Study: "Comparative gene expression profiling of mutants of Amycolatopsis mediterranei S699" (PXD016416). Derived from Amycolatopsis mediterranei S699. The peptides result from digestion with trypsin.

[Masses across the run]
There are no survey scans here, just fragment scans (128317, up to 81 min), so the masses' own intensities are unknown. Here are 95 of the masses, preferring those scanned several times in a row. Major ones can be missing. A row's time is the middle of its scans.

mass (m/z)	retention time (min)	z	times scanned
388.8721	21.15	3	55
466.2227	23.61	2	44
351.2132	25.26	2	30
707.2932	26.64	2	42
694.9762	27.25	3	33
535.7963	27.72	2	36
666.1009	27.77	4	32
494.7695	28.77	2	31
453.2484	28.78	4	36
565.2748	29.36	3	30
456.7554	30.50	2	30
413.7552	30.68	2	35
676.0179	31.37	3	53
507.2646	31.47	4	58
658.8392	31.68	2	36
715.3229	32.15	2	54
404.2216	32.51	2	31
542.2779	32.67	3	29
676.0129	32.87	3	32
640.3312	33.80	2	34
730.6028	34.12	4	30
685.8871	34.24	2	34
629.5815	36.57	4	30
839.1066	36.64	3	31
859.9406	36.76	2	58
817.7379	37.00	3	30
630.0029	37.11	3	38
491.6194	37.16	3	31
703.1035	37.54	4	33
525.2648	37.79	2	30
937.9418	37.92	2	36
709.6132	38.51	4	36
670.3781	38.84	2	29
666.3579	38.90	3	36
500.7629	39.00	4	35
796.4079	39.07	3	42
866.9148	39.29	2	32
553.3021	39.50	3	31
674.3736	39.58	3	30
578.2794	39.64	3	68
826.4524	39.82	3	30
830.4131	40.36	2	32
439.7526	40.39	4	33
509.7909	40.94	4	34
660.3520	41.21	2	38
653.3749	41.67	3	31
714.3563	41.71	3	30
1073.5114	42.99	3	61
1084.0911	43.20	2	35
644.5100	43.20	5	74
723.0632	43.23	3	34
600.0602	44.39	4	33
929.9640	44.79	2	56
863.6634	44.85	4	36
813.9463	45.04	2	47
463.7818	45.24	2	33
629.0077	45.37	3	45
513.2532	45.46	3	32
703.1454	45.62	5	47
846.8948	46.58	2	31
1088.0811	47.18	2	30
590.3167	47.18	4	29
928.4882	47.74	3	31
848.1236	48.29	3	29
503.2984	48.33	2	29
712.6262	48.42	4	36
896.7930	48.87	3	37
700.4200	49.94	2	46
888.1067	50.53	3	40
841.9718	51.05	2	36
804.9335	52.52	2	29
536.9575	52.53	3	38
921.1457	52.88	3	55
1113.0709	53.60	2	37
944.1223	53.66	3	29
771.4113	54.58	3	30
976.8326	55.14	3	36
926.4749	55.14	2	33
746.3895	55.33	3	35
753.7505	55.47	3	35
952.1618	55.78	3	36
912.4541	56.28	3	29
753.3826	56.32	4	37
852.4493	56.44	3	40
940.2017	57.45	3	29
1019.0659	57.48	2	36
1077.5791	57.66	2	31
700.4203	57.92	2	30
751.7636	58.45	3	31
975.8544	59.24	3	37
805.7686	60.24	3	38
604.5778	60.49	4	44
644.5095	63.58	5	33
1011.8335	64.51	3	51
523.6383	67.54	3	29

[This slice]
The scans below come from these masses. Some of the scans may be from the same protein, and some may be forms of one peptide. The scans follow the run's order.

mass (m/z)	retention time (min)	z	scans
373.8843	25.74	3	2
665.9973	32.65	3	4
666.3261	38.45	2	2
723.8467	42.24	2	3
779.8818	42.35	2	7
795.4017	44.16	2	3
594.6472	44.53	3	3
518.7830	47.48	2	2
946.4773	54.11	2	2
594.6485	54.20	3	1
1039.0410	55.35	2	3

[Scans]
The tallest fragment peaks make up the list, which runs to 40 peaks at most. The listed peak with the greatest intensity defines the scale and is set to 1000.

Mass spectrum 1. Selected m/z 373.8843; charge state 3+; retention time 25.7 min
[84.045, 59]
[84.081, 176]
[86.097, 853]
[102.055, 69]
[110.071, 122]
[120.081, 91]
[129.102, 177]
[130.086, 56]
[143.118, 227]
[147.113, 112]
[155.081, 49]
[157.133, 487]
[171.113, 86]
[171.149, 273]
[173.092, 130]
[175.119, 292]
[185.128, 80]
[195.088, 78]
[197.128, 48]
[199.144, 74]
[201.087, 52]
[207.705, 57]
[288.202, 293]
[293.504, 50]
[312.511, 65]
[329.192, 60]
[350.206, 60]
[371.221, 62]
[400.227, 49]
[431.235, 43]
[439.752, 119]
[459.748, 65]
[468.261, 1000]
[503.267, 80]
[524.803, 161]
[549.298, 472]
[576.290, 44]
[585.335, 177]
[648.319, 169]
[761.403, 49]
Peak assignments:
84.045 → imm E-H2O
86.097 → imm L/I
102.055 → imm E
110.071 → imm H
143.118 → LG-CO internal
157.133 → a2
171.113 → LG internal
173.092 → AE-CO internal
175.119 → y1
185.128 → b2
195.088 → GH internal
201.087 → AE internal
288.202 → y2
293.504 → y7+++
312.511 → y8+++
350.206 → y9+++
371.221 → y6++
431.235 → y7-NH3++
439.752 → y7++
459.748 → y8-NH3++
468.261 → y8++
524.803 → y9++
585.335 → y5
Sequences that fit:
1) ALGHRPAELR | 99%
Protein: Carboxymuconolactone decarboxylase (RAM_47395, A0A9R0P8C4)

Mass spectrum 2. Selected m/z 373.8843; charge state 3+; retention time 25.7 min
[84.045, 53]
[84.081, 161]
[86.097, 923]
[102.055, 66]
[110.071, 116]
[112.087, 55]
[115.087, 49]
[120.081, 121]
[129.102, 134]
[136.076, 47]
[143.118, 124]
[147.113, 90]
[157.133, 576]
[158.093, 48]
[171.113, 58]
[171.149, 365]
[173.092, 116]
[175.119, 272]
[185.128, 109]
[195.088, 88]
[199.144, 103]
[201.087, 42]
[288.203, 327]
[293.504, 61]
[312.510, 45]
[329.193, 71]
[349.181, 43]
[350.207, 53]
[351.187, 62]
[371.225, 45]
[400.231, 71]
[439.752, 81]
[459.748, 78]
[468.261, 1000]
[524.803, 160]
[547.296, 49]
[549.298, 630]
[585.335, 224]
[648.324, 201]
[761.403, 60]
Same precursor as scan 1 and at about the same time. Recurring here: scan 1's y5, y6++, y7++, y7+++, y8++, y8+++, y9++ and y9+++.
Peak assignments:
84.045 → imm E-H2O
86.097 → imm L/I
102.055 → imm E
110.071 → imm H
112.087 → imm R-NH3
143.118 → LG-CO internal
157.133 → a2
158.093 → y1-NH3
171.113 → LG internal
173.092 → AE-CO internal
175.119 → y1
185.128 → b2
195.088 → GH internal
201.087 → AE internal
288.203 → y2
293.504 → y7+++
312.510 → y8+++
350.207 → y9+++
351.187 → GHR internal
371.225 → y6++
439.752 → y7++
459.748 → y8-NH3++
468.261 → y8++
524.803 → y9++
585.335 → y5
Sequences that fit:
1) ALGHRPAELR | 99%
Protein: Carboxymuconolactone decarboxylase (RAM_47395, A0A9R0P8C4)

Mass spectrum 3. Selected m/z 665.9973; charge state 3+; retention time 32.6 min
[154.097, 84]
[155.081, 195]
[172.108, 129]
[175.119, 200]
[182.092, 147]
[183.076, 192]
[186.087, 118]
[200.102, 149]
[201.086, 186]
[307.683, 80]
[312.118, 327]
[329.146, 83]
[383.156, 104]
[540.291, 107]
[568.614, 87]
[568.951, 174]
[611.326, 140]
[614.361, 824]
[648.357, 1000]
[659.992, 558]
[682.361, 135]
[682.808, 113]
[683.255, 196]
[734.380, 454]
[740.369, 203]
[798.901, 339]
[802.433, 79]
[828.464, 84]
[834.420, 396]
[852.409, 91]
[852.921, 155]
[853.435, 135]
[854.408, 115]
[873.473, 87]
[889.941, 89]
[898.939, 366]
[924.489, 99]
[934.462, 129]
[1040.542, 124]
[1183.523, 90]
Peak assignments:
172.108 → a2
175.119 → y1
182.092 → b2-H2O
183.076 → b2-NH3
200.102 → b2
201.086 → AE internal
307.683 → y6++
312.118 → b3-NH3
329.146 → b3
383.156 → b4-NH3
614.361 → y6
648.357 → y12++
659.992 → parent-H2O+++
682.808 → b13-H2O++
683.255 → b7-H2O
734.380 → y14++
798.901 → y15++
828.464 → y8
834.420 → y16++
889.941 → y17-H2O++
898.939 → y17++
934.462 → y18++
1040.542 → y10
Sequences that fit:
1) QAEAEGDVRPDVDPAVTAR | 99%
Protein: TetR family transcriptional regulator (RAM_07925, A0A9R0NT29)

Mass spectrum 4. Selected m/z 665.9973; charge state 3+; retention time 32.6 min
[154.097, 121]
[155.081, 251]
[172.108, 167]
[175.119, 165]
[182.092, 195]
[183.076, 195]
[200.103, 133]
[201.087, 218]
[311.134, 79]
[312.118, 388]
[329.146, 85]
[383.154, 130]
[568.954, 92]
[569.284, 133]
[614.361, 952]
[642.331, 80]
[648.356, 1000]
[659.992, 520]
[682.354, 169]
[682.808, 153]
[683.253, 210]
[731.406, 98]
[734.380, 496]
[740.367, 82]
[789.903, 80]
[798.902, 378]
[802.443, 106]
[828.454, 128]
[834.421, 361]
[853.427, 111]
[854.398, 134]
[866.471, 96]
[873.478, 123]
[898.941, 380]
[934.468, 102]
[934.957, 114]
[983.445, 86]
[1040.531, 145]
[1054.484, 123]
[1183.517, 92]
The same precursor as scan 3 and at about the same time. Recurring here: scan 3's y8, y10, y12++, y14++, y15++, y16++, y17++ and y18++.
Peak assignments:
172.108 → a2
175.119 → y1
182.092 → b2-H2O
183.076 → b2-NH3
200.103 → b2
201.087 → AE internal
311.134 → b3-H2O
312.118 → b3-NH3
329.146 → b3
383.154 → b4-NH3
614.361 → y6
648.356 → y12++
659.992 → parent-H2O+++
682.808 → b13-H2O++
734.380 → y14++
789.903 → y15-H2O++
798.902 → y15++
828.454 → y8
834.421 → y16++
898.941 → y17++
934.468 → y18++
1040.531 → y10
Sequences that fit:
1) QAEAEGDVRPDVDPAVTAR | 99%
Protein: TetR family transcriptional regulator (RAM_07925, A0A9R0NT29)

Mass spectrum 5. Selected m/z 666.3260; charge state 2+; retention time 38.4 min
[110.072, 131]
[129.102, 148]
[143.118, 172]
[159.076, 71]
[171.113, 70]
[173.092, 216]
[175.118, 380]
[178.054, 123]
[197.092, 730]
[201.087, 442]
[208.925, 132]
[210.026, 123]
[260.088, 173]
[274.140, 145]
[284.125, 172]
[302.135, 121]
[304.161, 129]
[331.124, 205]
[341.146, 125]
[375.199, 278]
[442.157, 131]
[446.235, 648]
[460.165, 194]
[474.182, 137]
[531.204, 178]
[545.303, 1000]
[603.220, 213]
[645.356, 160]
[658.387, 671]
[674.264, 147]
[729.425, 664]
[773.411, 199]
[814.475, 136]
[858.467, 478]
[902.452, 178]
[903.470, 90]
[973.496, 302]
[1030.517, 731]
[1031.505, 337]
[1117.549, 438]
Peak assignments:
143.118 → VA-CO internal
159.076 → AS internal
171.113 → VA internal
173.092 → EA-CO internal
175.118 → y1
197.092 → b2-H2O
201.087 → EA internal
260.088 → SGD internal
274.140 → a3
284.125 → b3-H2O
302.135 → b3
304.161 → y2
331.124 → ASGD internal
341.146 → b4-H2O
375.199 → y3
446.235 → y4
474.182 → b5
545.303 → y5
603.220 → b6
658.387 → y6
674.264 → b7
729.425 → y7
858.467 → y8
973.496 → y9
1030.517 → y10
1117.549 → y11
Sequences that fit:
1) [+42.0106]-TASGDEAIVAAER | 99%
Protein: Peroxynitrite isomerase (RAM_46240, A0A9R0UEC6)

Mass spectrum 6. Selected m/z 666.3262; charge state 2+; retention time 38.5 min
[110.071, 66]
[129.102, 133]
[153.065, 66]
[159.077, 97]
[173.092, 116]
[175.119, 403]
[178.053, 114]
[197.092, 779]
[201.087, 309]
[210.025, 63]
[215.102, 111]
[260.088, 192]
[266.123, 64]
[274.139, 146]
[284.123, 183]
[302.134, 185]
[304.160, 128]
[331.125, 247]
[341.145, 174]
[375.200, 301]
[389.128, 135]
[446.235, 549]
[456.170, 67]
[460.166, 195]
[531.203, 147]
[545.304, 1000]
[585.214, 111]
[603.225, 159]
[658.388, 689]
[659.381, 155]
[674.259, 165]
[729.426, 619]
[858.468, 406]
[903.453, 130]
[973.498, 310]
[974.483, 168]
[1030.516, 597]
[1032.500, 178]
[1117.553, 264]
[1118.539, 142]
Same precursor as scan 5 and at about the same time. Recurring here: that scan's y4, y5, y6, y7, y8, y9, y10 and y11.
Peak assignments:
159.077 → AS internal
173.092 → EA-CO internal
175.119 → y1
197.092 → b2-H2O
201.087 → EA internal
215.102 → b2
260.088 → SGD internal
274.139 → a3
284.123 → b3-H2O
302.134 → b3
304.160 → y2
331.125 → ASGD internal
341.145 → b4-H2O
375.200 → y3
389.128 → SGDE internal
446.235 → y4
456.170 → b5-H2O
545.304 → y5
585.214 → b6-H2O
603.225 → b6
658.388 → y6
674.259 → b7
729.426 → y7
858.468 → y8
973.498 → y9
1030.516 → y10
1117.553 → y11
Sequences that fit:
1) [+42.0106]-TASGDEAIVAAER | 99%
Protein: Peroxynitrite isomerase (RAM_46240, A0A9R0UEC6)

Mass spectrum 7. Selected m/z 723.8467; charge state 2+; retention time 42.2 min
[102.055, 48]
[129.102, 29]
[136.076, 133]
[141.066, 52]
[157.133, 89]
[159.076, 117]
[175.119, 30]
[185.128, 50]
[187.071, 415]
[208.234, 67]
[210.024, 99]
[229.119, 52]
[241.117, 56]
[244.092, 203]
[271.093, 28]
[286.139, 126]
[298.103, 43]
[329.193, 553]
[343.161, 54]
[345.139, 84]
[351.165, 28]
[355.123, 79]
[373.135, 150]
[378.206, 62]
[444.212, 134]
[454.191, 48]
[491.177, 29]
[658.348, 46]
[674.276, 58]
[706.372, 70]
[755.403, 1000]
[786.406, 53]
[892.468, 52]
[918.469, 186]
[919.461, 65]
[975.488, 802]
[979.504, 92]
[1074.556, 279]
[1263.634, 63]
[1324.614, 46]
Peak assignments:
102.055 → imm E
136.076 → imm Y
159.076 → a2
175.119 → y1
187.071 → b2
229.119 → EV internal
244.092 → b3
286.139 → GEV internal
329.193 → y3
343.161 → GEVG internal
345.139 → a4
355.123 → b4-H2O
373.135 → b4
378.206 → y7++
454.191 → b5-H2O
658.348 → y6
674.276 → b7-H2O
755.403 → y7
918.469 → y8
975.488 → y9
1074.556 → y10
Sequences that fit:
1) GEGEVGYPTIDGPR | 99%
Protein: Peroxynitrite isomerase (RAM_46240, A0A9R0UEC6)

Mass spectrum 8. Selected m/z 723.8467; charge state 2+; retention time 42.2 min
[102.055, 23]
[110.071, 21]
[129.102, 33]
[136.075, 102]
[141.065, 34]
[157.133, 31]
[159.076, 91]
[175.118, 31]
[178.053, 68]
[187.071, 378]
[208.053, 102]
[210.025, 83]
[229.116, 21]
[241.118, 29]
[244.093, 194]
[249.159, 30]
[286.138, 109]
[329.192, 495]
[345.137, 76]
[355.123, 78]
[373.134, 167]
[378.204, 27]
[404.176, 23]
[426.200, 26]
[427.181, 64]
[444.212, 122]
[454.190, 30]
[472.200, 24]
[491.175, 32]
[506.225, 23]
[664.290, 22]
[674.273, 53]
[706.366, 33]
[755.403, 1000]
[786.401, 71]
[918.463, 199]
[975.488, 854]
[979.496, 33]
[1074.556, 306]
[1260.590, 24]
The same precursor as scan 7 and at about the same time. The peaks in common include that scan's b4, y1, y3, y7, y7++, y8, y9 and y10.
Peak assignments:
102.055 → imm E
136.075 → imm Y
159.076 → a2
175.118 → y1
187.071 → b2
229.116 → EV internal
244.093 → b3
286.138 → GEV internal
329.192 → y3
345.137 → a4
355.123 → b4-H2O
373.134 → b4
378.204 → y7++
454.190 → b5-H2O
472.200 → b5
674.273 → b7-H2O
755.403 → y7
918.463 → y8
975.488 → y9
1074.556 → y10
Sequences that fit:
1) GEGEVGYPTIDGPR | 99%
Protein: Peroxynitrite isomerase (RAM_46240, A0A9R0UEC6)

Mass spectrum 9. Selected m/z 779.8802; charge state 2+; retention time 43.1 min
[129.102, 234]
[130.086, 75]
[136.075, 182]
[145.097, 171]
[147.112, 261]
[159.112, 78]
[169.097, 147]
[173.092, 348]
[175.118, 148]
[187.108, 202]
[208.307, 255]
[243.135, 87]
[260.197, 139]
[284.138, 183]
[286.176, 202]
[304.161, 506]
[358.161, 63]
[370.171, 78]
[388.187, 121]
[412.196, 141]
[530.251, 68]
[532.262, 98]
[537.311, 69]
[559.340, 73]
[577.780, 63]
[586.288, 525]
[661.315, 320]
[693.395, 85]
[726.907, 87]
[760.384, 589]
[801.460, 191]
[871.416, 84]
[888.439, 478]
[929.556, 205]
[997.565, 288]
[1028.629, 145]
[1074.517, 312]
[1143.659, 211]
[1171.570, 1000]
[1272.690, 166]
Peak assignments:
159.112 → a2
169.097 → b2-H2O
175.118 → y1
187.108 → b2
243.135 → EL internal
284.138 → PW internal
304.161 → y2
358.161 → ELD internal
370.171 → b4-H2O
388.187 → b4
412.196 → PWQ internal
577.780 → y9-NH3++
586.288 → y9++
661.315 → y5
760.384 → y6
871.416 → y7-NH3
888.439 → y7
1074.517 → y8
1171.570 → y9
Sequences that fit:
1) VSSNPWQVELDER | 99%
Protein: Carboxymuconolactone decarboxylase (RAM_47395, A0A9R0P8C4)
Probably mixed in: TALEDVKLEGELIK [z=2] - y1 147.112, b2 173.092, y2 260.197, b3 286.176, y5 559.340, y9 1028.629, y10 1143.659

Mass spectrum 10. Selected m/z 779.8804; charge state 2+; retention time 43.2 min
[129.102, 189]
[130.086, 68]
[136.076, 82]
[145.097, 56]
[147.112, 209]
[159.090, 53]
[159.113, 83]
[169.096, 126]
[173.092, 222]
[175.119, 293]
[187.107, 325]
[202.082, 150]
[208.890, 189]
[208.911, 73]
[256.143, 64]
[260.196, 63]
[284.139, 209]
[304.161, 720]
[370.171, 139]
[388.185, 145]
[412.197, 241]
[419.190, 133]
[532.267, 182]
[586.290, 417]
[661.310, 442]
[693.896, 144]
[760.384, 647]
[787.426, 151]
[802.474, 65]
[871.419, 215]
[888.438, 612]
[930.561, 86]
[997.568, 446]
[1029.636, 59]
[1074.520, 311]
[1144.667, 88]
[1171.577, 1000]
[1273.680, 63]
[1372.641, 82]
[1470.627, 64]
Same precursor as scan 9 and at about the same time. The peaks in common include scan 9's y1, y2, y5, y6, y7, y8, y9 and y9++.
Peak assignments:
159.090 → imm W
159.113 → a2
169.096 → b2-H2O
175.119 → y1
187.107 → b2
202.082 → SN internal
256.143 → PW-CO internal
284.139 → PW internal
304.161 → y2
370.171 → b4-H2O
388.185 → b4
412.197 → PWQ internal
419.190 → y3
532.267 → y4
586.290 → y9++
661.310 → y5
760.384 → y6
871.419 → y7-NH3
888.438 → y7
1074.520 → y8
1171.577 → y9
1372.641 → y11
Sequences that fit:
1) VSSNPWQVELDER | 99%
Protein: Carboxymuconolactone decarboxylase (RAM_47395, A0A9R0P8C4)

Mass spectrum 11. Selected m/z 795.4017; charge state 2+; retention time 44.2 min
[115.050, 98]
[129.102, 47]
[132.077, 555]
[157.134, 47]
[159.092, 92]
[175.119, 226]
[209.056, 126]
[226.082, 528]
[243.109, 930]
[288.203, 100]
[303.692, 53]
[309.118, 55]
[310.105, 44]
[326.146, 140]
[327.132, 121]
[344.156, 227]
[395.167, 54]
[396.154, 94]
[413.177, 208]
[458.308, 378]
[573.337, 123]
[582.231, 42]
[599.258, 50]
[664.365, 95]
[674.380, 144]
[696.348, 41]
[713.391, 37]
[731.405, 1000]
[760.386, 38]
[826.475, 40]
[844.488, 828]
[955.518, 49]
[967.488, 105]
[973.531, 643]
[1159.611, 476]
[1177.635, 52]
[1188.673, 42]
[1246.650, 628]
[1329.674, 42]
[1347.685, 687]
Peak assignments:
159.092 → imm W
175.119 → y1
226.082 → b2-NH3
243.109 → b2
288.203 → y2
326.146 → b3-H2O
327.132 → b3-NH3
344.156 → b3
413.177 → b4-H2O
458.308 → y4
573.337 → y5
599.258 → b5-H2O
674.380 → y6
713.391 → y7-H2O
731.405 → y7
826.475 → y8-H2O
844.488 → y8
955.518 → y9-H2O
973.531 → y9
1159.611 → y10
1246.650 → y11
1329.674 → y12-H2O
1347.685 → y12
Sequences that fit:
1) NQTSWELGTDAVIR | 99%
Protein: Peroxynitrite isomerase (RAM_46240, A0A9R0UEC6)

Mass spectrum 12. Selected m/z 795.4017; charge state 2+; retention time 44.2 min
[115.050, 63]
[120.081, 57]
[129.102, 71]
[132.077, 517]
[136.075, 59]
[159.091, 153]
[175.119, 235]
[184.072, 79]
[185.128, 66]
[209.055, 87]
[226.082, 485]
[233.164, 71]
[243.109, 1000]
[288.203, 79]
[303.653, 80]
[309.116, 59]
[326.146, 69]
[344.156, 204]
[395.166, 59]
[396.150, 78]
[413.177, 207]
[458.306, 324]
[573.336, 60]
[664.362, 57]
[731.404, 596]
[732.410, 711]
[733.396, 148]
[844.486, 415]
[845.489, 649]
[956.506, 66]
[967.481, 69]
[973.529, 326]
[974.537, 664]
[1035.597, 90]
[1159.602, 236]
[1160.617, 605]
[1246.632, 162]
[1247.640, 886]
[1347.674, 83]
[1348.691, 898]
The same precursor as scan 11 and at about the same time. Shared peaks include scan 11's y4, y5, y7, y8, y9, y10, y11 and y12.
Peak assignments:
159.091 → imm W
175.119 → y1
226.082 → b2-NH3
243.109 → b2
288.203 → y2
326.146 → b3-H2O
344.156 → b3
413.177 → b4-H2O
458.306 → y4
573.336 → y5
731.404 → y7
844.486 → y8
956.506 → y9-NH3
973.529 → y9
1159.602 → y10
1246.632 → y11
1347.674 → y12
Sequences that fit:
1) NQTSWELGTDAVIR | 99%
Protein: Peroxynitrite isomerase (RAM_46240, A0A9R0UEC6)

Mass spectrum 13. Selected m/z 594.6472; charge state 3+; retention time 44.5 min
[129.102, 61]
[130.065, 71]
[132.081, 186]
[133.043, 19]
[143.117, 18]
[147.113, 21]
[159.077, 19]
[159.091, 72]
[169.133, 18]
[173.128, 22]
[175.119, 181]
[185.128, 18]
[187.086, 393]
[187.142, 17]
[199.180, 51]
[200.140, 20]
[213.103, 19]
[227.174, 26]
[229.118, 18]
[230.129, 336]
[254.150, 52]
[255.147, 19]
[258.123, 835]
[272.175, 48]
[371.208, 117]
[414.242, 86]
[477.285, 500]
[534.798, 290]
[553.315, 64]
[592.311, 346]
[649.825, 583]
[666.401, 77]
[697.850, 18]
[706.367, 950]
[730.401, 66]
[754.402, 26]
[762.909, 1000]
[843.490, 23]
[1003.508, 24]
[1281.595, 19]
Peak assignments:
159.091 → imm W
175.119 → y1
199.180 → LL-CO internal
227.174 → LL internal
229.118 → LD internal
230.129 → a2
258.123 → b2
371.208 → b3
414.242 → y4
477.285 → y9++
534.798 → y10++
553.315 → y5-NH3
592.311 → y11++
649.825 → y12++
666.401 → y6-NH3
697.850 → y13-NH3++
706.367 → y13++
754.402 → y14-NH3++
762.909 → y14++
Sequences that fit:
1) AWLLDDDGNVIRPAAR | 99%
Protein: Peroxynitrite isomerase (RAM_46240, A0A9R0UEC6)

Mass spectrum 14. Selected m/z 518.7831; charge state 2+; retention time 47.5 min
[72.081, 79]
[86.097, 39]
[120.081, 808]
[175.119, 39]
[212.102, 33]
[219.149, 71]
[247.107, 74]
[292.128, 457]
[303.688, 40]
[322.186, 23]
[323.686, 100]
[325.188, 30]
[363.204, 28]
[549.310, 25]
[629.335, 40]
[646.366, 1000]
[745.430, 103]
Peak assignments:
72.081 → imm V
86.097 → imm L/I
120.081 → imm F
175.119 → y1
212.102 → PN internal
292.128 → b3
322.186 → y2
323.686 → y5++
325.188 → PNI internal
549.310 → y4
629.335 → y5-NH3
646.366 → y5
745.430 → y6
Sequences that fit:
1) SGFVPNIFR | 99%
Protein: Carboxymuconolactone decarboxylase (RAM_47395, A0A9R0P8C4)

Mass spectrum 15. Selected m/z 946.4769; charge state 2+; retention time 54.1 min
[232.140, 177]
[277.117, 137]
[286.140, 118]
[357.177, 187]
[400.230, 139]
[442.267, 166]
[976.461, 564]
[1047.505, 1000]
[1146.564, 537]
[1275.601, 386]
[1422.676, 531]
Peak assignments:
232.140 → y2
277.117 → FE internal
286.140 → LDG internal
357.177 → b4
976.461 → y9
1047.505 → y10
1146.564 → y11
1275.601 → y12
1422.676 → y13
Sequences that fit:
1) ALDGLFEVASETAQLDGR | 90%
Protein: TetR family transcriptional regulator (RAM_07925, A0A9R0NT29)

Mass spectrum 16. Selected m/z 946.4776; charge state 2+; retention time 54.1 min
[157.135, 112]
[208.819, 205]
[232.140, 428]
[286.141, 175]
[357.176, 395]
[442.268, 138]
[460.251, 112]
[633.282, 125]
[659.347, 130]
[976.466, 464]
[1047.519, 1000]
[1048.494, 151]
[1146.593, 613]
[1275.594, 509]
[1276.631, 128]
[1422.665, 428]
The same precursor as scan 15 and at about the same time. The peaks in common include scan 15's b4, y2, y9 and y13.
Peak assignments:
157.135 → a2
232.140 → y2
286.141 → LDG internal
357.176 → b4
460.251 → y4
659.347 → y6
976.466 → y9
1422.665 → y13
Sequences that fit:
1) ALDGLFEVASETAQLDGR | 99%
Protein: TetR family transcriptional regulator (RAM_07925, A0A9R0NT29)

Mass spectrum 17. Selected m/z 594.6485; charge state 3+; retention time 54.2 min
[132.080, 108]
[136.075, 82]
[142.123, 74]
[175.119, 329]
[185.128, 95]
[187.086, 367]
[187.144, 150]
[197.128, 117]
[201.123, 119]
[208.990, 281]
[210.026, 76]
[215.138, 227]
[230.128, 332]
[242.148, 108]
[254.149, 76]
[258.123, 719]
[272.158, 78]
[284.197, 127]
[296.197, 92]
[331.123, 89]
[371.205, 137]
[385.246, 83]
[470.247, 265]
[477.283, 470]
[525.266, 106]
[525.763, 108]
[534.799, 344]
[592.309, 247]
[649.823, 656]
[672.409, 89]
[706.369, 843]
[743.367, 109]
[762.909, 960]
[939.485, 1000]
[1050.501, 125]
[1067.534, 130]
The same precursor as scan 13, but 10 min later. Shared peaks include that scan's b3, y1, y9++, y10++, y11++, y12++, y13++ and y14++.
Peak assignments:
175.119 → y1
230.128 → a2
258.123 → b2
371.205 → b3
477.283 → y9++
534.799 → y10++
592.309 → y11++
649.823 → y12++
706.369 → y13++
762.909 → y14++
Sequences that fit:
1) AWLLDDDGNVIRPAAR | 90%
Protein: Peroxynitrite isomerase (RAM_46240, A0A9R0UEC6)

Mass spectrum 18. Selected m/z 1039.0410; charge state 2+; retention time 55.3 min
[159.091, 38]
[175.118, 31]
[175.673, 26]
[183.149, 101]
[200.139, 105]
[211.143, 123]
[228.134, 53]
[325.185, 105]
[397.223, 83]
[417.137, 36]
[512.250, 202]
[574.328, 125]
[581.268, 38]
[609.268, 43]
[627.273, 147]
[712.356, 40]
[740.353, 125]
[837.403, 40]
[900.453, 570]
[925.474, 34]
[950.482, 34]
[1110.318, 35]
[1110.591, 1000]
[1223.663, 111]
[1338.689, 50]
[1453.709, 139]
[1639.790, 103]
Peak assignments:
159.091 → imm W
175.118 → y1
183.149 → LP-CO internal
200.139 → a2
211.143 → LP internal
228.134 → b2
325.185 → b3
397.223 → PLW internal
417.137 → WDD internal
512.250 → PLWD internal
574.328 → y5
627.273 → PLWDD internal
740.353 → PLWDDL internal
900.453 → y8
925.474 → y16++
1110.591 → y10
1223.663 → y11
1338.689 → y12
1453.709 → y13
1639.790 → y14
Sequences that fit:
1) NLPLWDDLPIPNDTANLR | 99%
Protein: Peroxynitrite isomerase (RAM_46240, A0A9R0UEC6)

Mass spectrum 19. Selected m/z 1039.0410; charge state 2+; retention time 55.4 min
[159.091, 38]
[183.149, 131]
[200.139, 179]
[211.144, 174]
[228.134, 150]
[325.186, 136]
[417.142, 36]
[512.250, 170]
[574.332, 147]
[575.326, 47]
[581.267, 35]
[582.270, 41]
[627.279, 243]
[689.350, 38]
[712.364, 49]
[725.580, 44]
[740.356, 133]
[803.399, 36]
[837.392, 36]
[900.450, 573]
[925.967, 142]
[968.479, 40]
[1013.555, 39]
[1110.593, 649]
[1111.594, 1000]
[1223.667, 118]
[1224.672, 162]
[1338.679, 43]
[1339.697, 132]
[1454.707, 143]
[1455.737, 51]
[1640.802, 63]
Same precursor as scan 18 and at about the same time. The peaks in common include scan 18's b2, b3, y5, y8, y10, y11 and y12.
Peak assignments:
159.091 → imm W
183.149 → LP-CO internal
200.139 → a2
211.144 → LP internal
228.134 → b2
325.186 → b3
417.142 → WDD internal
512.250 → PLWD internal
574.332 → y5
627.279 → PLWDD internal
689.350 → y6
740.356 → PLWDDL internal
803.399 → y7
837.392 → b7-NH3
900.450 → y8
1013.555 → y9
1110.593 → y10
1223.667 → y11
1224.672 → y11 isotope
1338.679 → y12
Sequences that fit:
1) NLPLWDDLPIPNDTANLR | 99%
Protein: Peroxynitrite isomerase (RAM_46240, A0A9R0UEC6)

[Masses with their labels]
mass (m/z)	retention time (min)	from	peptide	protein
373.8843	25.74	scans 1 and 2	ALGHRPAELR	Carboxymuconolactone decarboxylase (A0A9R0P8C4)
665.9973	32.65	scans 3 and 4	QAEAEGDVRPDVDPAVTAR	TetR family transcriptional regulator (A0A9R0NT29)
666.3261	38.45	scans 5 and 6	[+42.0106]-TASGDEAIVAAER	Peroxynitrite isomerase (A0A9R0UEC6)
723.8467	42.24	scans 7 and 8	GEGEVGYPTIDGPR	Peroxynitrite isomerase (A0A9R0UEC6)
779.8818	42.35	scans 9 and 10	VSSNPWQVELDER	Carboxymuconolactone decarboxylase (A0A9R0P8C4)
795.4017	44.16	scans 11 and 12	NQTSWELGTDAVIR	Peroxynitrite isomerase (A0A9R0UEC6)
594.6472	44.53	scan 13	AWLLDDDGNVIRPAAR	Peroxynitrite isomerase (A0A9R0UEC6)
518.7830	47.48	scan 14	SGFVPNIFR	Carboxymuconolactone decarboxylase (A0A9R0P8C4)
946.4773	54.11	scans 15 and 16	ALDGLFEVASETAQLDGR	TetR family transcriptional regulator (A0A9R0NT29)
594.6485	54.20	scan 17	AWLLDDDGNVIRPAAR	Peroxynitrite isomerase (A0A9R0UEC6)
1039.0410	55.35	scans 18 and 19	NLPLWDDLPIPNDTANLR	Peroxynitrite isomerase (A0A9R0UEC6)

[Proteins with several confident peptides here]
- Scans 1, 2, 9, 10 and 14: 3 peptides of Carboxymuconolactone decarboxylase (RAM_47395, A0A9R0P8C4). These scans cover residues 30-48 and 106-118 of its 190 residues.
- Scans 3, 4, 15 and 16: 2 peptides of TetR family transcriptional regulator (RAM_07925, A0A9R0NT29). These scans cover residues 66-83 and 139-157 of its 197 residues.
- Scans 5, 6, 7, 8, 11, 12, 13, 17, 18 and 19: 5 peptides of Peroxynitrite isomerase (RAM_46240, A0A9R0UEC6). These scans cover residues 2-14, 23-40, 61-74, 96-111 and 144-157 of its 204 residues.